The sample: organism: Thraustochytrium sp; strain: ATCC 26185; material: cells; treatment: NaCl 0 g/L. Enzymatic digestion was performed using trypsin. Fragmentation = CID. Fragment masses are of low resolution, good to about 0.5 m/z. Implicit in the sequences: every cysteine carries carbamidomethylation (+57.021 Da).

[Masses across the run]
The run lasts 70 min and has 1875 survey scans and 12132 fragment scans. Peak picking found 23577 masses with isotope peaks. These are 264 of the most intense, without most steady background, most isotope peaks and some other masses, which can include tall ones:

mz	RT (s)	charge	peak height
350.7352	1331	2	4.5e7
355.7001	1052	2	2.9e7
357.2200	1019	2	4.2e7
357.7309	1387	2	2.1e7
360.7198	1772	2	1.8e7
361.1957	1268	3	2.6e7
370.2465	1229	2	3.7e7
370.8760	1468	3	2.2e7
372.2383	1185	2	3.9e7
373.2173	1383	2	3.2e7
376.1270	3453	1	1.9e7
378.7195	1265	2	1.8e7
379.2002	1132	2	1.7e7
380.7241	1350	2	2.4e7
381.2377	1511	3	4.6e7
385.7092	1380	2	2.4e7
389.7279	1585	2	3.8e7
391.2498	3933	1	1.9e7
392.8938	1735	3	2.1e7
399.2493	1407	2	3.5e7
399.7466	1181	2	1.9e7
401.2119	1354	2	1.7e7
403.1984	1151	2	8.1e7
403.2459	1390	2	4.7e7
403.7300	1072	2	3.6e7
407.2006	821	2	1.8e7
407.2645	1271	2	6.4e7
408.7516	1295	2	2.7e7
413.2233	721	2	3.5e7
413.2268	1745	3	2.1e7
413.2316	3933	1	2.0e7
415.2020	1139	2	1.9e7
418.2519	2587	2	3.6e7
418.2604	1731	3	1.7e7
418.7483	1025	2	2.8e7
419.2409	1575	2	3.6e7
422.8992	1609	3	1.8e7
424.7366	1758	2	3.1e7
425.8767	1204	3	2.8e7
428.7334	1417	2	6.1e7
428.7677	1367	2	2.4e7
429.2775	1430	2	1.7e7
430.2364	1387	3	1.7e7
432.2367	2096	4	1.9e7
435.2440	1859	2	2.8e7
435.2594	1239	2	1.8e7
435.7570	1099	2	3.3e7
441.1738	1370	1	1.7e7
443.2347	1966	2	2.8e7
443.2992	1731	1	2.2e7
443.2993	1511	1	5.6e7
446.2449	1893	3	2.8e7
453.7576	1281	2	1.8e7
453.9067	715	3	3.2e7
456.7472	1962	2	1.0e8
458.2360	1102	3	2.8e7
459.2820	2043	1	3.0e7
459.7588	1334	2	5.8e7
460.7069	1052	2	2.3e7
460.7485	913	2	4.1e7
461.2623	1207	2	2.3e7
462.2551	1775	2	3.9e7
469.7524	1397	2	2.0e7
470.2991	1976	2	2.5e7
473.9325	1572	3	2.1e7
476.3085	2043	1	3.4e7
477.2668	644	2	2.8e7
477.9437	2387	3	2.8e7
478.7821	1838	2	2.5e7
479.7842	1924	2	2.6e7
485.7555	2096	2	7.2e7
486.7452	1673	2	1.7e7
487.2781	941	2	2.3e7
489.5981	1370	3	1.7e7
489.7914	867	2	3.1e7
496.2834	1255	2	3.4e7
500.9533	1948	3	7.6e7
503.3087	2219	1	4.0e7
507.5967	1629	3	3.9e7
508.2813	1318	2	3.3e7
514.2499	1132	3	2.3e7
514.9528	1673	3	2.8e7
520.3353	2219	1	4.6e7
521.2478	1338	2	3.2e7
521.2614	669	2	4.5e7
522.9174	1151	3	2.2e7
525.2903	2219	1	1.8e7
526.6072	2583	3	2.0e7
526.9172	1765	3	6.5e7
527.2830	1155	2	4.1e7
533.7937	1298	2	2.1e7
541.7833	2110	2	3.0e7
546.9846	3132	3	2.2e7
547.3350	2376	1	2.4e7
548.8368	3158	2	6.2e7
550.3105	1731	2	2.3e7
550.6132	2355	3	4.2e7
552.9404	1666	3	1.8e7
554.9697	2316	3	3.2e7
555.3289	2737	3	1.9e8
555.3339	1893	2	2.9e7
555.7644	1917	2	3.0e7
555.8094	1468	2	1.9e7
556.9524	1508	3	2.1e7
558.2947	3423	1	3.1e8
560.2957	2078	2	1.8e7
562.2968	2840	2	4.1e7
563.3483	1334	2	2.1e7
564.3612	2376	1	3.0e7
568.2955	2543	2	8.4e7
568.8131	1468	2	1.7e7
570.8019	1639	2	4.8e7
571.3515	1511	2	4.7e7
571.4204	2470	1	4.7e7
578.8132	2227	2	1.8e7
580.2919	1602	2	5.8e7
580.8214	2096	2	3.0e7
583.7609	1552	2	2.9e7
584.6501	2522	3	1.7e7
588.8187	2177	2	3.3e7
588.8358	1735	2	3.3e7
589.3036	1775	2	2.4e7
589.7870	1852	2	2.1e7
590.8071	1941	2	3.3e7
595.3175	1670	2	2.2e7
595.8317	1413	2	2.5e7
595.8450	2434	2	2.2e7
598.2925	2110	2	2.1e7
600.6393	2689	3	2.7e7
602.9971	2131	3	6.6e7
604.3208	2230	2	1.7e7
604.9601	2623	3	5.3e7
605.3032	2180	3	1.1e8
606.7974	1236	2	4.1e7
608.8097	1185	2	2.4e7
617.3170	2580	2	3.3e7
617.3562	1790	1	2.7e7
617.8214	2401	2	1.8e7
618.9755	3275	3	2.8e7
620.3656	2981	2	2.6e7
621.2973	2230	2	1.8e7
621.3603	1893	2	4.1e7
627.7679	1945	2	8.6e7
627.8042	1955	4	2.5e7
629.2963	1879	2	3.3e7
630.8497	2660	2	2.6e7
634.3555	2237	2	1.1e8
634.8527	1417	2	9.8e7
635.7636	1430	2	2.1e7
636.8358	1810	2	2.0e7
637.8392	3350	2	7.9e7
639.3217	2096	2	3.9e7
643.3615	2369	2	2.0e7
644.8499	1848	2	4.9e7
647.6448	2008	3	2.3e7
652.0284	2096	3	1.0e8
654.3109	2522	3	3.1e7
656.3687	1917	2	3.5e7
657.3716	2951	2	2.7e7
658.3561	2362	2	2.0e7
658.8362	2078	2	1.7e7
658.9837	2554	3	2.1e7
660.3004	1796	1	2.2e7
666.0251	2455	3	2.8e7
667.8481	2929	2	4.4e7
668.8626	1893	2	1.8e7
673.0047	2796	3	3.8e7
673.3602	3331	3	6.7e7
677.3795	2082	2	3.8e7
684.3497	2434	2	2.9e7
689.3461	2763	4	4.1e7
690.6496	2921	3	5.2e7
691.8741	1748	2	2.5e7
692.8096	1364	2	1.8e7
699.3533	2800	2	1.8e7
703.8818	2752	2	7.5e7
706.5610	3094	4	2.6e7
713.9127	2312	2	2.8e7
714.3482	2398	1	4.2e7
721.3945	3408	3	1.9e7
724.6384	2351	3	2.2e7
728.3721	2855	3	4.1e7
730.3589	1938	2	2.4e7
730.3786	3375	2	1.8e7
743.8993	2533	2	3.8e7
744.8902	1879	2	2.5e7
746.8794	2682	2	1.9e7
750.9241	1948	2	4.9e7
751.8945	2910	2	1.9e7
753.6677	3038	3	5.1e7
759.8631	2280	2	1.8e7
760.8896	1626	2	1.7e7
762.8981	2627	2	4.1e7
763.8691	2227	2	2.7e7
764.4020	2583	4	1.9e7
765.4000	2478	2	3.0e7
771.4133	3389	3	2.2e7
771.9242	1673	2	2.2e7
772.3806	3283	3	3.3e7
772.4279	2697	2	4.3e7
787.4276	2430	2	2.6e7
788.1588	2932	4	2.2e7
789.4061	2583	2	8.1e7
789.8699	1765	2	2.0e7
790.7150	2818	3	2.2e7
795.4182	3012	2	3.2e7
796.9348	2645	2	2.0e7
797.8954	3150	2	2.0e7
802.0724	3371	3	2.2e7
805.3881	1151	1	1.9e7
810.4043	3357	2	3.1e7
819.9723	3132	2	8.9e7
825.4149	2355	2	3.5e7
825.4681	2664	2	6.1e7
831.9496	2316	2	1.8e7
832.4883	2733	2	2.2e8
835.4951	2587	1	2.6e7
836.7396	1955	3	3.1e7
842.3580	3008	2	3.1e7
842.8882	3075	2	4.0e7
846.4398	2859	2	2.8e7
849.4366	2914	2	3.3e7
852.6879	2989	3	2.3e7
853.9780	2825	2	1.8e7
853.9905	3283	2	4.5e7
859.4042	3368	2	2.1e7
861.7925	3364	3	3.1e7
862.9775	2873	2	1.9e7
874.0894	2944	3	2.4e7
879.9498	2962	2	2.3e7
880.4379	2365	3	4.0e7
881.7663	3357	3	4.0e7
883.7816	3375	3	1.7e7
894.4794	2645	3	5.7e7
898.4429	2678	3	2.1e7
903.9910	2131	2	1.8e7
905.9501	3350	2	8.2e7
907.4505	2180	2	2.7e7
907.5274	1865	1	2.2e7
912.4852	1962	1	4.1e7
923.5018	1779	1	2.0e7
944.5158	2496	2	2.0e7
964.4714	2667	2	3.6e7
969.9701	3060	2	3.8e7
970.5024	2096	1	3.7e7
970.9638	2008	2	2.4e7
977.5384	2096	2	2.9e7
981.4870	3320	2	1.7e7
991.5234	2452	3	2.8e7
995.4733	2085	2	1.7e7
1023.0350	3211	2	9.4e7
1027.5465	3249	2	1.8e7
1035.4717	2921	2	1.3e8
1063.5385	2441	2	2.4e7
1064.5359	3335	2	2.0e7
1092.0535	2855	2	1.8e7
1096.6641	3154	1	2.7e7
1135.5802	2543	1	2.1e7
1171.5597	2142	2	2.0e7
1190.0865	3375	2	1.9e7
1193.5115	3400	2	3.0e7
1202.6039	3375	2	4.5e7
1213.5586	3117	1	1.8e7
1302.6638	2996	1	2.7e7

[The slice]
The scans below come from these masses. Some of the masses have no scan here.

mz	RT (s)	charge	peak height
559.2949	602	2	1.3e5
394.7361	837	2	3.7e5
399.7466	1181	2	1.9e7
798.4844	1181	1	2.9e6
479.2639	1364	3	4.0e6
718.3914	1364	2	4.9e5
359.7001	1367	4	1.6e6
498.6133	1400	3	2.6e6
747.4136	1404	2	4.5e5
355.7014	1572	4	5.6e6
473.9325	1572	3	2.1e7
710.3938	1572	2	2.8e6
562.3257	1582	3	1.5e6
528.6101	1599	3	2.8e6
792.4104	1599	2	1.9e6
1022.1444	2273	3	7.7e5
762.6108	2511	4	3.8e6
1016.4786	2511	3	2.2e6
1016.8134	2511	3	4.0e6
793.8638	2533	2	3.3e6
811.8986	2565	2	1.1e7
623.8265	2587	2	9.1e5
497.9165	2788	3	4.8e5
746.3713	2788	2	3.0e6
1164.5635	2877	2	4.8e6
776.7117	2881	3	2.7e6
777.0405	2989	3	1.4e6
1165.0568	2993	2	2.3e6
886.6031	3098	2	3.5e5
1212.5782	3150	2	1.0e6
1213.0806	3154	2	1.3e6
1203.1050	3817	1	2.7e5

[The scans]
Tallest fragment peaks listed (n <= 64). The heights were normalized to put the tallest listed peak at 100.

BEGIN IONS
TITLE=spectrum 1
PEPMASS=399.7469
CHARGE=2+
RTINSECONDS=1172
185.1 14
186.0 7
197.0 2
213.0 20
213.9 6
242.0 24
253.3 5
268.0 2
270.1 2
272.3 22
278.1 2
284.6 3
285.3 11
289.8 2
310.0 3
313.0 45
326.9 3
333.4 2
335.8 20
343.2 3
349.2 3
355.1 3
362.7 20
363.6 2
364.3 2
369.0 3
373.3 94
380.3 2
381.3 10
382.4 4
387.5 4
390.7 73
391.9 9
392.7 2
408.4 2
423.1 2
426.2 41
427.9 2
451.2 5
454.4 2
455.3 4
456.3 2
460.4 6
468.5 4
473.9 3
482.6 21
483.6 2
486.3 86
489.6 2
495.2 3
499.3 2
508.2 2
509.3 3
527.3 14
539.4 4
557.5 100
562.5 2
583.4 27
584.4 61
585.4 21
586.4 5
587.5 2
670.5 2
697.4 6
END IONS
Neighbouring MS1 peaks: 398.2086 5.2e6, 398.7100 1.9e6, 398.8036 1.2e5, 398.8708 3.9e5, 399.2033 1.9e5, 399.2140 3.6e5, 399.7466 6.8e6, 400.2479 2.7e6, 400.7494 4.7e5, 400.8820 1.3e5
Peptide call: AGIALTPR
P(correct): 99%
Peaks accounted for: b3 (242.0), y2 (272.3), a4 (285.3), b4 (313.0), y6(2+) (335.8), y3 (373.3), p-18(2+) (390.7), b5-18 (408.4), b5 (426.2), y4 (486.3), b6-18 (509.3), b6 (527.3), y5-18 (539.4), y5 (557.5), y6 (670.5)

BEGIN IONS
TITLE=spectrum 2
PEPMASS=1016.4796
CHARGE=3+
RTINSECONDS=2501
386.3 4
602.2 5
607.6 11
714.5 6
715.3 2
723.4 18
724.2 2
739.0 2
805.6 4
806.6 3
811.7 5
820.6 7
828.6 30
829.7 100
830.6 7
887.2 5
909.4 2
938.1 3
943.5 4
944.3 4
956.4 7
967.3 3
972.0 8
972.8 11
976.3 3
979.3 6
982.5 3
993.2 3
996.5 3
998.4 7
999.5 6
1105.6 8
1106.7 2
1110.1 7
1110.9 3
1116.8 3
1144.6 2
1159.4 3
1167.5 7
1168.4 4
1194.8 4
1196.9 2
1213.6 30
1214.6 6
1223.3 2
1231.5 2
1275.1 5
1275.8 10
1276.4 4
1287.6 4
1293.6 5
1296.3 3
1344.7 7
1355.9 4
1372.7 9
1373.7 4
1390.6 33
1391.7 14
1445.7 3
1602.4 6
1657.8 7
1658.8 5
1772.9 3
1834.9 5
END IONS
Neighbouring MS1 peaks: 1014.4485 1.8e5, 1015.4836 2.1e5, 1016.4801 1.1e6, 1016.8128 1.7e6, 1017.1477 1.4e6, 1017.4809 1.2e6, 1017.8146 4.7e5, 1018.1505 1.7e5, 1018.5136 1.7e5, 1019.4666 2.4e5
Peptide call: LSQEQKDYLGIDPDTMPCKPETYRY
P(correct): 99%
Peaks accounted for: y4 (602.2), y9(2+) (607.6), y11(2+) (723.4), y6 (828.6), y13(2+) (829.7), y14(2+) (887.2), y15(2+) (943.5), y16(2+) (972.0), b9 (1105.6), b9 13C (1106.7), y18(2+) (1110.1), b10-18 (1144.6), y19(2+) (1167.5), y9 (1213.6), y9 13C (1214.6), b11 (1275.8), y10 (1344.7), b23(2+) (1355.9), b12-18 (1372.7), b12-18 13C (1373.7), b12 (1390.6), b12 13C (1391.7), y11 (1445.7), y13 (1657.8), y13 13C (1658.8), y14 (1772.9), b16 (1834.9)

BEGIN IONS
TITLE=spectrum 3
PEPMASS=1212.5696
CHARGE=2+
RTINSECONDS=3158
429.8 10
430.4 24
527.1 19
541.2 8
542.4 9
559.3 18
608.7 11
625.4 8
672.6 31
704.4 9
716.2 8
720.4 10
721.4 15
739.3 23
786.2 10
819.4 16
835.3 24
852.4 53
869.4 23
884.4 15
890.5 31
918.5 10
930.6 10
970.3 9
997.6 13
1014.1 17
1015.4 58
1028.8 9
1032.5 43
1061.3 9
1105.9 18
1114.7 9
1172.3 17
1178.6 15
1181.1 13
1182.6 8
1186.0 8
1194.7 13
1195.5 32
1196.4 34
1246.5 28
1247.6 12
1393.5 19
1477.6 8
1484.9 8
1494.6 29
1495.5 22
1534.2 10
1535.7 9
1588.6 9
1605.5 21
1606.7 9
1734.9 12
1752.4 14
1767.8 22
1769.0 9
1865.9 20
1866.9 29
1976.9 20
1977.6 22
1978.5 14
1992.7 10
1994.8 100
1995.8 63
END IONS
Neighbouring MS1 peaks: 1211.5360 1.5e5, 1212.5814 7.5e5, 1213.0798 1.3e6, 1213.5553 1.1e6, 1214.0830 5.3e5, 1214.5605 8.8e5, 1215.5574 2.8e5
Peptide call: ITQAGGECLTFDQLAM[+15.9949]LEPEGK
P(correct): 90%
Peaks accounted for: y4 (430.4), y5-18 (541.2), y5 (559.3), y6 (672.6), y7 (819.4), y15(2+) (884.4), y8 (890.5), b9 (930.6), y19-18(2+) (1032.5), b11 (1178.6), y11 (1246.5), y11 13C (1247.6), y12 (1393.5), y13-17 (1477.6), y13 (1494.6), y13 13C (1495.5), b15-17 (1588.6), b16-18 (1734.9), y15 (1767.8), b17 (1865.9), b18-18 (1976.9), b18 (1994.8), b18 13C (1995.8)

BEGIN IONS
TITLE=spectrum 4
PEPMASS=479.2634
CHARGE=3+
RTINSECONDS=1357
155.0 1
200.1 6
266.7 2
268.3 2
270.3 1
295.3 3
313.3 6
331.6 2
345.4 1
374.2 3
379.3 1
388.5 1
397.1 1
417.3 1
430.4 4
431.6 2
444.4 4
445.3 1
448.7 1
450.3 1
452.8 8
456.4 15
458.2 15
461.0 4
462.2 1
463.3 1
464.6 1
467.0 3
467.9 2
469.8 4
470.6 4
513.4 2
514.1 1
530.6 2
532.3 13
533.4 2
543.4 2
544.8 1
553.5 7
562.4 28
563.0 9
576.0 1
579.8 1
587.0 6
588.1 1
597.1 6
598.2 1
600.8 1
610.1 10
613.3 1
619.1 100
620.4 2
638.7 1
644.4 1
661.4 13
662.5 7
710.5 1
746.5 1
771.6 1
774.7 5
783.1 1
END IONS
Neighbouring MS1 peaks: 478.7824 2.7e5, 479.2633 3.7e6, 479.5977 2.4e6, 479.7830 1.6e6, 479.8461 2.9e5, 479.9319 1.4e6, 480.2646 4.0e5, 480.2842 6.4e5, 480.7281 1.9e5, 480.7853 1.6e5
Peptide call: AKLPDHIEPM[+15.9949]IR
P(correct): 99%
Peaks accounted for: b2 (200.1), b3-18 (295.3), b3 (313.3), b8(2+) (452.8), y7(2+) (456.4), y4 (532.3), y4 13C (533.4), y9-18(2+) (553.5), y9(2+) (562.4), y10-18(2+) (610.1), y10(2+) (619.1), y5 (661.4), y6 (774.7)

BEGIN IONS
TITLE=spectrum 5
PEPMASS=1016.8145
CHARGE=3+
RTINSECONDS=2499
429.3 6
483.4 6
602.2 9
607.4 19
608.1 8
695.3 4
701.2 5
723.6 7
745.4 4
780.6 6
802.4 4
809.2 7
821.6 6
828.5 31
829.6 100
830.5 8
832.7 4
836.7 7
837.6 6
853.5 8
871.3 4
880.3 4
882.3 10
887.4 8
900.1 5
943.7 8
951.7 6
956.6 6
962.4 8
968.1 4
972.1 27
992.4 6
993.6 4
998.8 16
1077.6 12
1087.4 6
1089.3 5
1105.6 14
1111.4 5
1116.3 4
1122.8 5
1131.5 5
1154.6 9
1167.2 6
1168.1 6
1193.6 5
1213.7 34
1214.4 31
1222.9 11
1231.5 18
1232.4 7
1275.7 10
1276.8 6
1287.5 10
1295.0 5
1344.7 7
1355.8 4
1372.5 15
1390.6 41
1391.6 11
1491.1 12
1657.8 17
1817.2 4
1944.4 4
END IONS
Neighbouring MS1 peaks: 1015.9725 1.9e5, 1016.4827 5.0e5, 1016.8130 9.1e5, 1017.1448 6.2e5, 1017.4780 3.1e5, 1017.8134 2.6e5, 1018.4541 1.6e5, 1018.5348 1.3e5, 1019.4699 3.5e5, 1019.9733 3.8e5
Peptide call: LSQEQKDYLGIDPDTMPCKPETYRY selected as M+1
P(correct): 80%
Could also be: LSQEQ[+0.9840]KDYLGIDPDTMPCKPETYRY, probability 10%; LSQ[+0.9840]EQKDYLGIDPDTMPCKPETYRY, probability 5%
The 1 Da shift has two readings: isotope or deamidation.
Fragments explained for the leading candidate: y3-18 (483.4), y4 (602.2), y9(2+) (607.4), y11(2+) (723.6), y6 (828.5), y13(2+) (829.6), y15(2+) (943.7), y7 (956.6), y16(2+) (972.1), b8 (992.4), a9 (1077.6), b9 (1105.6), y9 (1213.7), y20(2+) (1231.5), b11 (1275.7), b11 13C (1276.8), y10 (1344.7), b23(2+) (1355.8), b12 (1390.6), b12 13C (1391.6), y13 (1657.8)

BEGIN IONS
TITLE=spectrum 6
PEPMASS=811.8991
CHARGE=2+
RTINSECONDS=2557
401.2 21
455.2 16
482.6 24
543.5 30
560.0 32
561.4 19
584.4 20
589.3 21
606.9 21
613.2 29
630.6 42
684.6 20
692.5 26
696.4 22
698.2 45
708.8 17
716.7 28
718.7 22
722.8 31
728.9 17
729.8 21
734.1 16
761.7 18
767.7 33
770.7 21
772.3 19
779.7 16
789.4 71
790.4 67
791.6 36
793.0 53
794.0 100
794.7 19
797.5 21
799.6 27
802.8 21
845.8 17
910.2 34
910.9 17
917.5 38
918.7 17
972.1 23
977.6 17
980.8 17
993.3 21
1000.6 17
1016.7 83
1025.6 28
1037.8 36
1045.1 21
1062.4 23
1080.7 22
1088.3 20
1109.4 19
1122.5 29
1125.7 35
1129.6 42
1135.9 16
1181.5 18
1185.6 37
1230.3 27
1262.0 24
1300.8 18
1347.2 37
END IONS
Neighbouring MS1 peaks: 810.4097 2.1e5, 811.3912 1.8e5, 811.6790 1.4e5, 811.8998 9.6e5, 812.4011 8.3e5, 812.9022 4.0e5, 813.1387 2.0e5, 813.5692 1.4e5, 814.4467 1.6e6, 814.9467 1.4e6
Peptide call: GMTGFIVDGDSPGITR
P(correct): 70%
Peaks accounted for: y5 (543.5), b6-18 (589.3), y6 (630.6), y9 (917.5), y9 13C (918.7), y10 (1016.7), b11 (1080.7), y11 (1129.6)

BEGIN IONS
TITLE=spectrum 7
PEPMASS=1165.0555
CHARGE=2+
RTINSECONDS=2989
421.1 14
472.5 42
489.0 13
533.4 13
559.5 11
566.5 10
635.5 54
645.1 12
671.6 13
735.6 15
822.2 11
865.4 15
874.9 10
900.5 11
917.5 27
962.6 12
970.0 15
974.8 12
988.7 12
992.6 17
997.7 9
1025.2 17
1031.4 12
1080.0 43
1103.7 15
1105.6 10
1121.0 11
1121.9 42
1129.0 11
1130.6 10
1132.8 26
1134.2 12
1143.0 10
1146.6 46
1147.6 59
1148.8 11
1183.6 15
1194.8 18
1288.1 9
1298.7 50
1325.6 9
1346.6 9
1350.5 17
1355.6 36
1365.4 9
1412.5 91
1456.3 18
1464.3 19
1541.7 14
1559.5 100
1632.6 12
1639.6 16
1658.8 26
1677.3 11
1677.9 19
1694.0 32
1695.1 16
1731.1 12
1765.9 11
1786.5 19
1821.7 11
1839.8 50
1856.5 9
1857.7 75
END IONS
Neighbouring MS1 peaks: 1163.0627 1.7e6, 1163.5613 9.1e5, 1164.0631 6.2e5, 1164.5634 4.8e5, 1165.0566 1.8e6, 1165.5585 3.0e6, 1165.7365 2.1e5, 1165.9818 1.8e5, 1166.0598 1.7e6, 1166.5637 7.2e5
Peptide call: VASDAVQVFGGN[+0.9840]GFNTEYPVEK
P(correct): 99%
Peaks accounted for: y4 (472.5), y5 (635.5), y7 (865.4), b9-17 (900.5), b9 (917.5), b11 (1031.4), y20(2+) (1080.0), b12 (1146.6), y10 (1183.6), y11 (1298.7), b14 (1350.5), y12 (1355.6), y13 (1412.5), y14-18 (1541.7), y14 (1559.5), y15 (1658.8), b18-18 (1839.8), b18 (1857.7)

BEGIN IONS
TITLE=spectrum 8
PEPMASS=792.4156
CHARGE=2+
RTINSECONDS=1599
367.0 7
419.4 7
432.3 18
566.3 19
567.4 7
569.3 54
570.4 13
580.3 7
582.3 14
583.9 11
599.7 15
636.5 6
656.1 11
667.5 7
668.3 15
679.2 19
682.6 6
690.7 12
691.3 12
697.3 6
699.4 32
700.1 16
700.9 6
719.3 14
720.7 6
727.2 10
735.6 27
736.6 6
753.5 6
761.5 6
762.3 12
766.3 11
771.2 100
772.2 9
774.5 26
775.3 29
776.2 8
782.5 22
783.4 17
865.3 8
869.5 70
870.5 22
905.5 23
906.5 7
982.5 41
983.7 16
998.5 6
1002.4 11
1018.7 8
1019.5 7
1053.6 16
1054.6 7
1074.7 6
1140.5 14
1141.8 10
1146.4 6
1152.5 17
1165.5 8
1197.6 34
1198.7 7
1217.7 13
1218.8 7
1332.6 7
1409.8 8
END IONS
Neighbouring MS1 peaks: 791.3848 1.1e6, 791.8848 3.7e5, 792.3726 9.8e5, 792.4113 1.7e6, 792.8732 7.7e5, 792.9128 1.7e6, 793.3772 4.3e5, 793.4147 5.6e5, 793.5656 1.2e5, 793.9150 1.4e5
Peptide call: SVSLGSAISNVHQER
P(correct): 99%
Peaks accounted for: y3 (432.3), y4 (569.3), y4 13C (570.4), y12(2+) (656.1), y5 (668.3), b8-18 (697.3), y13(2+) (699.4), a9 (774.5), y6 (782.5), y7 (869.5), y7 13C (870.5), y8 (982.5), y8 13C (983.7), b11-17 (998.5), y9 (1053.6), y9 13C (1054.6), y10 (1140.5), b12 (1152.5), y11 (1197.6), y11 13C (1198.7), b14 (1409.8)

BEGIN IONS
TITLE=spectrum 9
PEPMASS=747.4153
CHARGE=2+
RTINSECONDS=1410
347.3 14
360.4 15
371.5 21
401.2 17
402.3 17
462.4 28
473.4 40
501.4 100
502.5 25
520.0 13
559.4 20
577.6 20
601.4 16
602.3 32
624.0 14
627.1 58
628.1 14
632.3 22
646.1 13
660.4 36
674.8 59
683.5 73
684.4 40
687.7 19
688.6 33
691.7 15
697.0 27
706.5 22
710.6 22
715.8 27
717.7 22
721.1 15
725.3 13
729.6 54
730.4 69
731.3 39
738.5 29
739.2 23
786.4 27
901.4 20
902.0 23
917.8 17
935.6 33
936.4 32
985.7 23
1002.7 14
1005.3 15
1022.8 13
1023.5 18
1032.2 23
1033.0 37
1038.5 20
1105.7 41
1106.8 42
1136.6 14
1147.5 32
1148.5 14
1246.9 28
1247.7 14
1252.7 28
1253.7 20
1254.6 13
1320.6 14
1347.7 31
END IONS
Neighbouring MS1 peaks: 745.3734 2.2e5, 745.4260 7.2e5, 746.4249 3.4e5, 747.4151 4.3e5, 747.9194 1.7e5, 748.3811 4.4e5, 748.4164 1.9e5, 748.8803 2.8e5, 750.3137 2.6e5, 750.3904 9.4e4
Peptide call: KLFGLTKEDDVTK
P(correct): 99%
Peaks accounted for: y3 (347.3), y4 (462.4), b5 (559.4), y5 (577.6), y11(2+) (627.1), b6 (660.4), b12(2+) or y12-18(2+) (674.8), y12(2+) (683.5), y6 (706.5), p-18(2+) (738.5), b8 (917.8), y8 (935.6), y10 (1105.7), b10 (1147.5), b10 13C (1148.5), b11 (1246.9), y11 (1252.7), y11 13C (1253.7), b12 (1347.7)

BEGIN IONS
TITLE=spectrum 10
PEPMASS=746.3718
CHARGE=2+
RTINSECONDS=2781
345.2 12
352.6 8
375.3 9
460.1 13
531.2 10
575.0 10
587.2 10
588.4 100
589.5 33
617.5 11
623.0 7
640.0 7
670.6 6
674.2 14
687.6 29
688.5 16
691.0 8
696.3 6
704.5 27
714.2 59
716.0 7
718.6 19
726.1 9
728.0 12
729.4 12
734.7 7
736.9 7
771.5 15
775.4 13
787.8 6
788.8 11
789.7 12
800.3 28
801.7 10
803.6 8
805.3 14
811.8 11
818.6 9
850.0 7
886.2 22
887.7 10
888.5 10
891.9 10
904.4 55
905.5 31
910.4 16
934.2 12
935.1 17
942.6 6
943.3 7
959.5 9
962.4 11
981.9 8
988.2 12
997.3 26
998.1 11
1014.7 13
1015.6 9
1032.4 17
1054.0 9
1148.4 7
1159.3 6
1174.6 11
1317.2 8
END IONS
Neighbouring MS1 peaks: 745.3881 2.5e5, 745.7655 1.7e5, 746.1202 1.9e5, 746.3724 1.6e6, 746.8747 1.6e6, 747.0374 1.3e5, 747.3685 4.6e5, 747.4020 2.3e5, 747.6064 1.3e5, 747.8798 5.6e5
Peptide call: SMVCDVLVGADGIR
P(correct): 99%
Peaks accounted for: y3 (345.2), y4 or b4-18 (460.1), y5 (531.2), b5-18 (575.0), y6 (588.4), y6 13C (589.5), b6-18 (674.2), y7 (687.6), y7 13C (688.5), y8 (800.3), b7 (805.3), b8 (904.4), b8 13C (905.5), b9-18 (943.3), y10 (1014.7), y10 13C (1015.6), b10 (1032.4), y11 (1174.6)

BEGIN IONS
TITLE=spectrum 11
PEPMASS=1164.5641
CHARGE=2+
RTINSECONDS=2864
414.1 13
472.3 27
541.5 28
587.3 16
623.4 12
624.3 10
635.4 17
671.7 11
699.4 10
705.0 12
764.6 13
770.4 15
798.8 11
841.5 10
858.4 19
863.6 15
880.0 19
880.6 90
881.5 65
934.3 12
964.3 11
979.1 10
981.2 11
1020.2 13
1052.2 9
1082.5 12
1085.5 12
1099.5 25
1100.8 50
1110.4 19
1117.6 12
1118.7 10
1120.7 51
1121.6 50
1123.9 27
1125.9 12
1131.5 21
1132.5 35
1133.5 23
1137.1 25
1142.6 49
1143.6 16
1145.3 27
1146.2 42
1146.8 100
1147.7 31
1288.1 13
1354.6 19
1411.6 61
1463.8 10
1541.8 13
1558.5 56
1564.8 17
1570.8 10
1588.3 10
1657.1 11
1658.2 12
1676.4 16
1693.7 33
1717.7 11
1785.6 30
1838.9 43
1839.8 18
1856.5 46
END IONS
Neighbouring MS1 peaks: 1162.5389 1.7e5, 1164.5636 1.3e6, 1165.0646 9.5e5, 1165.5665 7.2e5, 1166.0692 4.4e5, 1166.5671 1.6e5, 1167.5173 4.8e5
Peptide call: VASDAVQVFGGNGFNTEYPVEK
P(correct): 99%
Peaks accounted for: y4 (472.3), y5 (635.4), b8 (770.4), y8 (979.1), b12 (1145.3), y12 (1354.6), y13 (1411.6), y14 (1558.5), b16 (1564.8), b17 (1693.7), y16 (1785.6), b18 (1856.5)

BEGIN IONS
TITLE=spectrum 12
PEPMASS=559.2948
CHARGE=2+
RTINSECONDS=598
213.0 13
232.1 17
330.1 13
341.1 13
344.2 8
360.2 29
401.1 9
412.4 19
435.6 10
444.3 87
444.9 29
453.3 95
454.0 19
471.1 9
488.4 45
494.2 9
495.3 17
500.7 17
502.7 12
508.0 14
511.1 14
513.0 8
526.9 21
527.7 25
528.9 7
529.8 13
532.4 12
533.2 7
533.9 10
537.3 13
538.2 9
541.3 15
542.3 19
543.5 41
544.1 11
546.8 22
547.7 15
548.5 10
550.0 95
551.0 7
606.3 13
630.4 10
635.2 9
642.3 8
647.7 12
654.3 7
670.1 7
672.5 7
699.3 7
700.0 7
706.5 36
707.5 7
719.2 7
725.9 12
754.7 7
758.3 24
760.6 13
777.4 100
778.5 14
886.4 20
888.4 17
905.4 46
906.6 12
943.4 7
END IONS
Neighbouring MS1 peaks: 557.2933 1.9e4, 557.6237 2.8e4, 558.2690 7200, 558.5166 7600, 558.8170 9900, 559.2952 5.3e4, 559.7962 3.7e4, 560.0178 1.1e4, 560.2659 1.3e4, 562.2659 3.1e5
Peptide call: LVQAM[+15.9949]AQQGR
P(correct): 99%
Peaks accounted for: y2 (232.1), y3 (360.2), b4 (412.4), y8(2+) (453.3), y4 (488.4), y9(2+) (502.7), b5-18 (541.3), b5-17 or y5-17 (542.3), p-18(2+) (550.0), b6 (630.4), y6 (706.5), y6 13C (707.5), b7 (758.3), y7 (777.4), y7 13C (778.5), b8 (886.4), y8-17 (888.4), y8 (905.4), y8 13C (906.6), b9 (943.4)

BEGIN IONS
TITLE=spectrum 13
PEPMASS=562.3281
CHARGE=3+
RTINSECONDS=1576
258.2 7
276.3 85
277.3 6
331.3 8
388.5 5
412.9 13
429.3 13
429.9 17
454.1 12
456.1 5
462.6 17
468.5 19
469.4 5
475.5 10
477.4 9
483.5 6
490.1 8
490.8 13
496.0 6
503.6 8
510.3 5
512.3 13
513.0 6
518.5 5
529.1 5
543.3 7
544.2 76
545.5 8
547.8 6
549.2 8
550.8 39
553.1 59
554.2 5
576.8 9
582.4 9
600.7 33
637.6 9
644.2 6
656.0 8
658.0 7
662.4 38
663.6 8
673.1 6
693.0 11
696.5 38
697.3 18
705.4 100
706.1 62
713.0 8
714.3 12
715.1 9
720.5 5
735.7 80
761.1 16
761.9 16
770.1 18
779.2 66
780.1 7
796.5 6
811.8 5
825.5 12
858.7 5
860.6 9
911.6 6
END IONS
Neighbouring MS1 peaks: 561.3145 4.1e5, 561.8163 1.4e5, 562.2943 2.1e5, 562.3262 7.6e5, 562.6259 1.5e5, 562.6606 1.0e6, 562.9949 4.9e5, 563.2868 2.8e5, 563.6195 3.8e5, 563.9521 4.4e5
Peptide call: KSPVAVDKVVTAVDTR
P(correct): 98%
Peaks accounted for: y2-18 (258.2), y2 (276.3), b5 (483.5), y14(3+) (490.8), b10(2+) (512.3), b6 (582.4), y12(2+) (637.6), y6 (662.4), y6 13C (663.6), b14-18(2+) (696.5), b14(2+) (705.4), y14(2+) (735.7), y15-18(2+) (770.1), y15(2+) (779.2), b8 (825.5), y8 (860.6)

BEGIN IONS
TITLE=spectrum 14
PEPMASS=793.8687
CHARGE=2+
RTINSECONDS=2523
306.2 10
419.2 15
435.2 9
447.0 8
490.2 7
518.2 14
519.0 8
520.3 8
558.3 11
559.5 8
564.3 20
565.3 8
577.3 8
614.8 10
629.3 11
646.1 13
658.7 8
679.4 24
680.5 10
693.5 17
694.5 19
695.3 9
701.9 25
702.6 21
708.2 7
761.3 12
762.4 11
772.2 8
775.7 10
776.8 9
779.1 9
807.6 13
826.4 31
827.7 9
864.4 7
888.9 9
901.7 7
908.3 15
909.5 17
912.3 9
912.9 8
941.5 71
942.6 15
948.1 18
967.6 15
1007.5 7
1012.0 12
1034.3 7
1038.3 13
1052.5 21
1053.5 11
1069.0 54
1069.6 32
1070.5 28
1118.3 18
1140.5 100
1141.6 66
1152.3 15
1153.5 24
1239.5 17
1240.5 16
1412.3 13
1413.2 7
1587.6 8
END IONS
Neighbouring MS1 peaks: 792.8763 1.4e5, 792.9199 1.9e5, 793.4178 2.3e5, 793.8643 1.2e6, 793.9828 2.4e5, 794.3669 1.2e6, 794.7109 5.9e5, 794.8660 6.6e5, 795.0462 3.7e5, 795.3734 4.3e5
Peptide call: LAYVAQDFDEEMR
P(correct): 99%
Peaks accounted for: y2 (306.2), y3 (435.2), a5 (490.2), b5 (518.2), y4 (564.3), y4 13C (565.3), b6-17 (629.3), y5 (679.4), y5 13C (680.5), y11(2+) (701.9), b7 (761.3), y6 (826.4), b8 (908.3), y7 (941.5), y7 13C (942.6), y8-17 (1052.5), y8-17 13C (1053.5), y8 (1069.6), y9 (1140.5), y9 13C (1141.6), y10 (1239.5), y10 13C (1240.5)

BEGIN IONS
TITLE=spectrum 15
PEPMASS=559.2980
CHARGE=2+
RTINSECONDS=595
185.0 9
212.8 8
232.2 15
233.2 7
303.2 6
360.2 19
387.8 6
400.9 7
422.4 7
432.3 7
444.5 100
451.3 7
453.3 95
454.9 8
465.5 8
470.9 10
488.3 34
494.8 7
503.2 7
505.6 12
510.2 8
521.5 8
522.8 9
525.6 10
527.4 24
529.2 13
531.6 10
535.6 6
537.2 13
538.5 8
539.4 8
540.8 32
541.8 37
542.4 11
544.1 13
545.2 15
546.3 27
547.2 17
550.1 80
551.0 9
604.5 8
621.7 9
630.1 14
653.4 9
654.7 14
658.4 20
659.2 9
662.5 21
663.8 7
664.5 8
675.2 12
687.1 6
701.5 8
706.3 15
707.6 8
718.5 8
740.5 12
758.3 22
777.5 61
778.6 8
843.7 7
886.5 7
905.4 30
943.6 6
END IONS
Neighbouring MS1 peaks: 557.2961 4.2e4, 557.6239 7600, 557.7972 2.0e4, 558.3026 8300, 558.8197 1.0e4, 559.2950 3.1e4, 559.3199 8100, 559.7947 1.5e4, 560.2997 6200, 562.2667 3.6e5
The same precursor as scan 12 and at about the same time. Recurring here: that scan's b9, y2, y3, y4, y6, y7, y8 and y8(2+).
Peptide call: LVQAM[+15.9949]AQQGR
P(correct): 99%
Peaks accounted for: a2 (185.0), y2 (232.2), y3 (360.2), y8(2+) (453.3), y4 (488.3), p-18(2+) (550.1), y6 (706.3), b7-18 (740.5), b7 (758.3), y7 (777.5), y7 13C (778.6), b8 (886.5), y8 (905.4), b9 (943.6)

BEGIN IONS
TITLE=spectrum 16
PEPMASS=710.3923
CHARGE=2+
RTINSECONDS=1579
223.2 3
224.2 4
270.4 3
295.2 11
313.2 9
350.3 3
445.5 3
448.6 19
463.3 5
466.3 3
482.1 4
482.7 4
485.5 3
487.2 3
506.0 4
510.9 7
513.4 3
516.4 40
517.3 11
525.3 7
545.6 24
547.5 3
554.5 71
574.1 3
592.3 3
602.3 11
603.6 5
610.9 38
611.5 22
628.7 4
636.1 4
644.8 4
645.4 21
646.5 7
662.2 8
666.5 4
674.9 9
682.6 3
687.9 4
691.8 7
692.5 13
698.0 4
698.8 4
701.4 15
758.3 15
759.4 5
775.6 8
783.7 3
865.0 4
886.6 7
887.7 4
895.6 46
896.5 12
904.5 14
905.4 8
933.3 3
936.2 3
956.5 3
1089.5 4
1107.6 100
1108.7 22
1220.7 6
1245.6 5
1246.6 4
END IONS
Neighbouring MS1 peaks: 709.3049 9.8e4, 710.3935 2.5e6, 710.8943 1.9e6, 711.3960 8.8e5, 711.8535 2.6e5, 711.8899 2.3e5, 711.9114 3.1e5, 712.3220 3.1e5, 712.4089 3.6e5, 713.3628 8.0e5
Relative to scan 4, this peptide measures about 16.00 Da lighter. The peaks in common include that scan's b3. Shifted by that mass, divided by the ion's charge: scan 4's y4 to 516.4, y5 to 645.4, y6 to 758.3, y7(2+) to 448.6, y9(2+) to 554.5.
Peptide call: AKLPDHIEPMIR
P(correct): 99%
Peaks accounted for: b3-18 (295.2), b3 (313.2), y7(2+) (448.6), y4 (516.4), y4 13C (517.3), b5 (525.3), y9-18(2+) (545.6), y9(2+) (554.5), y10(2+) (610.9), y5 (645.4), y5 13C (646.5), y11(2+) (674.9), p-18(2+) (701.4), y6 (758.3), y6 13C (759.4), b7 (775.6), b8-18 (886.6), b8-18 13C (887.7), y7 (895.6), y7 13C (896.5), b8 (904.5), b8 13C (905.4), y9 (1107.6), y9 13C (1108.7), y10 (1220.7), b11 (1245.6), b11 13C (1246.6)

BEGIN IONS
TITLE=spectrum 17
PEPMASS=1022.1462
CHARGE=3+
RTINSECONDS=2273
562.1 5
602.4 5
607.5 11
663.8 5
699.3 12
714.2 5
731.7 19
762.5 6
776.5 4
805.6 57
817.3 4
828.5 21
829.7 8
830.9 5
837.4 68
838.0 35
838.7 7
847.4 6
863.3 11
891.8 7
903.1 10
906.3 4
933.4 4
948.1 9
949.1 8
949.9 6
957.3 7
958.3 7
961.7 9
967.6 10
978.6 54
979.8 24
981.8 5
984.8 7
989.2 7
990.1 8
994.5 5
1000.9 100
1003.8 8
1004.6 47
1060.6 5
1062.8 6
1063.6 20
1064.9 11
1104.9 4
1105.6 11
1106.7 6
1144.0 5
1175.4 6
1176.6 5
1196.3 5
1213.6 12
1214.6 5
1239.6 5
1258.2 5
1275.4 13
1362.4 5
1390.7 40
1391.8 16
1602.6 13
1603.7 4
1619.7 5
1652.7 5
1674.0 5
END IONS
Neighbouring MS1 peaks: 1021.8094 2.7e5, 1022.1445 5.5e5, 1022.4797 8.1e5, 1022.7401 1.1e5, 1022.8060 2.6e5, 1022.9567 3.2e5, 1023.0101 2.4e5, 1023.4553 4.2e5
Peptide call: LSQEQKDYLGIDPDTM[+15.9949]PCKPETYRY selected as M+1
P(correct): 90%
Peaks accounted for: y4 (602.4), y9(2+) (607.5), y11(2+) or y5 (731.7), y6 (828.5), y13(2+) (837.4), b24(3+) (961.7), b9 (1105.6), b9 13C (1106.7), y9 (1213.6), y9 13C (1214.6), y20(2+) (1239.6), b12 (1390.7), b12 13C (1391.8), b14 (1602.6), b14 13C (1603.7)

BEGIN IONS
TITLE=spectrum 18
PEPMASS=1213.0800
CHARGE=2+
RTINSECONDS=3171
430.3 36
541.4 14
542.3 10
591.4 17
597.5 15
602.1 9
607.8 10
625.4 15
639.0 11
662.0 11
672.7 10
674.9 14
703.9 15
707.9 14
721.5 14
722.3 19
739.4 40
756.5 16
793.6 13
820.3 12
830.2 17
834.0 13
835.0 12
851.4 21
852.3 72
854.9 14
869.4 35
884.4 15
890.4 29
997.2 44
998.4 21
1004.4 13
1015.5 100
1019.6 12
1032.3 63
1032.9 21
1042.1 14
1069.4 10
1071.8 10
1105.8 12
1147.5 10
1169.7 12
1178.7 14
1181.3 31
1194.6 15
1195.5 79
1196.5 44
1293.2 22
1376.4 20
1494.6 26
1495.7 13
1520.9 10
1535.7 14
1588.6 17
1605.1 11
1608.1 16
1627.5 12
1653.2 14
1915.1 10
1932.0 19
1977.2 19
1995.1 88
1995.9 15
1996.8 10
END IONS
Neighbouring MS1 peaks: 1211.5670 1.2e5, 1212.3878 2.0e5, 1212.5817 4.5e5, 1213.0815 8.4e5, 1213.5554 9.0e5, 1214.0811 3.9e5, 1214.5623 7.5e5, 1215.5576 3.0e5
Peptide call: ITQAGGECLTFDQLAM[+15.9949]LEPEGK selected as M+1
P(correct): 55%
Could also be: ITQAGGECLTFDQ[+0.9840]LAM[+15.9949]LEPEGK, probability 20%; ITQ[+0.9840]AGGECLTFDQLAM[+15.9949]LEPEGK, probability 10%
The 1 Da shift has two readings: isotope or deamidation.
Fragments explained for the leading candidate: y4 (430.3), y15(2+) (884.4), y8 (890.4), y18-18(2+) (997.2), y20(2+) (1105.8), b11 (1178.7), y13 (1494.6), y13 13C (1495.7), b15-17 (1588.6), b18 (1995.1)

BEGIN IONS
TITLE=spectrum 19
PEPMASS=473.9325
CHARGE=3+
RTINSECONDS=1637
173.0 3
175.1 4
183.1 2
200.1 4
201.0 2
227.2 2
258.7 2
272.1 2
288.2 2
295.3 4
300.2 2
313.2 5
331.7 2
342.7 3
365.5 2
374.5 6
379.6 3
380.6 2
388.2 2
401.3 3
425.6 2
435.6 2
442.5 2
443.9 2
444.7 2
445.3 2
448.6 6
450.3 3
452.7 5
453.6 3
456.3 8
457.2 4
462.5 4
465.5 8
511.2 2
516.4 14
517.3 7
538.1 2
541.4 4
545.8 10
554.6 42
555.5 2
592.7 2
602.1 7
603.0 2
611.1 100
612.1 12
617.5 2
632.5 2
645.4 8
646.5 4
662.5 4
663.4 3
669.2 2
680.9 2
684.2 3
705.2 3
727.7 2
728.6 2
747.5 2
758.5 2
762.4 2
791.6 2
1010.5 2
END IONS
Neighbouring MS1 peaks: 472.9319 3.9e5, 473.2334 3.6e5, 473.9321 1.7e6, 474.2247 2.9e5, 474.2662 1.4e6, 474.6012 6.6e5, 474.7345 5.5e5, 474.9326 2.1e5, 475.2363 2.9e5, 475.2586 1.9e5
The same neutral mass as scan 16, in a different charge state. Recurring here: scan 16's b3, y4, y5, y6, y7(2+), y9(2+) and y10(2+).
Peptide call: AKLPDHIEPMIR
P(correct): 99%
Peaks accounted for: y1 (175.1), b2 (200.1), b3-18 (295.3), b3 (313.2), b7(2+) (388.2), y3-18 (401.3), y7(2+) (448.6), y4 (516.4), y9(2+) (554.6), y10(2+) (611.1), y5 (645.4), y5 13C (646.5), b6 (662.5), y6 (758.5)

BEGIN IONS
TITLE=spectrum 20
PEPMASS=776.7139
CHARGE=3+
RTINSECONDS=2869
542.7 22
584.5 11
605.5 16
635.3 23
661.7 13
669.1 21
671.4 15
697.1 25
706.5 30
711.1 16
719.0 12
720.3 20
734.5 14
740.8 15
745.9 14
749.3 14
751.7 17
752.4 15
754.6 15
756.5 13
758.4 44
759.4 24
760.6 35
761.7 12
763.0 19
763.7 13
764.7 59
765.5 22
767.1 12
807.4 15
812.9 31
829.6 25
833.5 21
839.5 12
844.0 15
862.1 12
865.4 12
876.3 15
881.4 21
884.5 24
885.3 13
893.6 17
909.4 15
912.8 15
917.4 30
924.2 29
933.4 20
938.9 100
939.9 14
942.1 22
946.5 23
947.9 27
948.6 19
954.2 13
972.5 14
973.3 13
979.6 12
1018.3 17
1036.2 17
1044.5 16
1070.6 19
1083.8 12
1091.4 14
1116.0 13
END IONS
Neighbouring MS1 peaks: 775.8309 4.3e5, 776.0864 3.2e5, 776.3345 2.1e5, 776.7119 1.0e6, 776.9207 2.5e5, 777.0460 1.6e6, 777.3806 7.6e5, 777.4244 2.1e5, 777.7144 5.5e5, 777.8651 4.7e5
Relative to scan 7, this peptide measures about 0.98 Da lighter. The peaks in common include scan 7's b9, y5 and y7.
Peptide call: VASDAVQVFGGNGFNTEYPVEK
P(correct): 90%
Peaks accounted for: y5 (635.3), b7 (671.4), y13(2+) (706.5), y6 (764.7), y6 13C (765.5), y15(2+) (829.6), y7 (865.4), y16(2+) (893.6), b9 (917.4), y8 (979.6), y19(2+) (1036.2)

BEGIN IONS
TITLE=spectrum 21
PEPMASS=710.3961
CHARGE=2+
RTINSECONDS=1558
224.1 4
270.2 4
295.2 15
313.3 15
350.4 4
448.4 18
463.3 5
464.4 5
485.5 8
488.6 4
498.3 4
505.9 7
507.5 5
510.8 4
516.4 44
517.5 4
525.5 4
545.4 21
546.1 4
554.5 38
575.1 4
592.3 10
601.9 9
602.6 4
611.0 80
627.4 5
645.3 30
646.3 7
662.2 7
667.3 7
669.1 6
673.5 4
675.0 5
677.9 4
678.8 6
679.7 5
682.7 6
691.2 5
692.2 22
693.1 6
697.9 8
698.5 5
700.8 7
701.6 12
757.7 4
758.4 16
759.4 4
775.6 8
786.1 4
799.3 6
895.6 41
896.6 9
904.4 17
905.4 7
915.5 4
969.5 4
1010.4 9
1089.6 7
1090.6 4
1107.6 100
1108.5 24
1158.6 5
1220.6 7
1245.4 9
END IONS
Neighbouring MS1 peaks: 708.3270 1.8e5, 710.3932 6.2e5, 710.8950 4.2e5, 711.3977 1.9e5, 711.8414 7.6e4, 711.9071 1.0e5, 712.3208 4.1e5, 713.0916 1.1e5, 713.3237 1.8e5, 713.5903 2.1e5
Same neutral mass as scan 19, in a different charge state. Recurring here: that scan's b3, b6, y4, y5, y6, y7(2+), y9(2+) and y10(2+).
Peptide call: AKLPDHIEPMIR
P(correct): 99%
Peaks accounted for: y2-18 (270.2), b3-18 (295.2), b3 (313.3), y7(2+) (448.4), y4-18 (498.3), y8(2+) (505.9), b5-18 (507.5), y4 (516.4), y4 13C (517.5), b5 (525.5), y9-18(2+) (545.4), y9(2+) (554.5), y10-18(2+) (601.9), y10(2+) (611.0), y5-18 (627.4), y5 (645.3), y5 13C (646.3), b6 (662.2), y11(2+) (675.0), p-18(2+) (701.6), y6 (758.4), y6 13C (759.4), b7 (775.6), y7 (895.6), y7 13C (896.6), b8 (904.4), b8 13C (905.4), y8 (1010.4), y9-18 (1089.6), y9 (1107.6), y9 13C (1108.5), y10 (1220.6)

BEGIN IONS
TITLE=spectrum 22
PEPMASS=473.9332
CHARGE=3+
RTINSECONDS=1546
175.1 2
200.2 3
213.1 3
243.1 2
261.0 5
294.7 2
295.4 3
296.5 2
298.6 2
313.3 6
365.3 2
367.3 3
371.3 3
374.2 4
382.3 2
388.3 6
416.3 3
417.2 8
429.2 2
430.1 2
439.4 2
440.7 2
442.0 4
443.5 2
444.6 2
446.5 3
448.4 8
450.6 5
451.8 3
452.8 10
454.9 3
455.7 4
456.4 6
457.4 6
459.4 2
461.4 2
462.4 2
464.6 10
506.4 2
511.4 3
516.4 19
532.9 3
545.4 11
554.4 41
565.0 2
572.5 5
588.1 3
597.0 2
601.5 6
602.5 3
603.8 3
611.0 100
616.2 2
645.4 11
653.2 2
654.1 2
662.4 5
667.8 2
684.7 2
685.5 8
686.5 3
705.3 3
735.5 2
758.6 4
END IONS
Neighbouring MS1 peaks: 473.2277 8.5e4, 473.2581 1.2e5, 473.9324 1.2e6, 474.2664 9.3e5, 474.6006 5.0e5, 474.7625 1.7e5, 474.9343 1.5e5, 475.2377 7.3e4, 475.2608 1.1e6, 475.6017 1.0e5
Same neutral mass as scan 21, in a different charge state and at about the same time. The peaks in common include scan 21's b3, b6, y4, y5, y7(2+), y9(2+) and y10(2+).
Peptide call: AKLPDHIEPMIR
P(correct): 99%
Peaks accounted for: b2 (200.2), b3 (313.3), b7(2+) (388.3), y7(2+) (448.4), b8(2+) (452.8), y4 (516.4), y9-18(2+) (545.4), y9(2+) (554.4), y10(2+) (611.0), y5 (645.4), b6 (662.4)

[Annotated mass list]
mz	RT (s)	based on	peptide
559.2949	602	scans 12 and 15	LVQAM[+15.9949]AQQGR
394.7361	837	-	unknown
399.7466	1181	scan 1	AGIALTPR
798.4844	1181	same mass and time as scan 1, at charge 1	AGIALTPR
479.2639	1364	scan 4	AKLPDHIEPM[+15.9949]IR
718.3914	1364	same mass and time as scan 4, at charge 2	AKLPDHIEPM[+15.9949]IR
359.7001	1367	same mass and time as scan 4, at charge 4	AKLPDHIEPM[+15.9949]IR
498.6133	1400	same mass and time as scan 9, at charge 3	KLFGLTKEDDVTK
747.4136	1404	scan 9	KLFGLTKEDDVTK
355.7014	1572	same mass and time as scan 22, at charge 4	AKLPDHIEPMIR
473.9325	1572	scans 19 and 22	AKLPDHIEPMIR
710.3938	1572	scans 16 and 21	AKLPDHIEPMIR
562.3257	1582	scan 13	KSPVAVDKVVTAVDTR
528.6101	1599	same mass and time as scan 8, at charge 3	SVSLGSAISNVHQER
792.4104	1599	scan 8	SVSLGSAISNVHQER
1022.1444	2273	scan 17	LSQEQKDYLGIDPDTM[+15.9949]PCKPETYRY selected as M+1
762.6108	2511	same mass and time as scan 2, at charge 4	LSQEQKDYLGIDPDTMPCKPETYRY
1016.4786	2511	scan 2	LSQEQKDYLGIDPDTMPCKPETYRY
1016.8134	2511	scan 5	LSQEQKDYLGIDPDTMPCKPETYRY selected as M+1 (uncertain)
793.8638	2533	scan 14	LAYVAQDFDEEMR
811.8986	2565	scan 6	GMTGFIVDGDSPGITR (uncertain)
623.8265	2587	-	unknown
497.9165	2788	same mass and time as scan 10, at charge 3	SMVCDVLVGADGIR
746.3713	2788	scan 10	SMVCDVLVGADGIR
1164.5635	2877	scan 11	VASDAVQVFGGNGFNTEYPVEK
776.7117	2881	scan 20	VASDAVQVFGGNGFNTEYPVEK
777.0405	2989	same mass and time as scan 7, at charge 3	VASDAVQVFGGN[+0.9840]GFNTEYPVEK
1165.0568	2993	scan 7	VASDAVQVFGGN[+0.9840]GFNTEYPVEK
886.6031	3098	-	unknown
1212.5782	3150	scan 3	ITQAGGECLTFDQLAM[+15.9949]LEPEGK
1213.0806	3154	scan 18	ITQAGGECLTFDQLAM[+15.9949]LEPEGK selected as M+1 (uncertain)
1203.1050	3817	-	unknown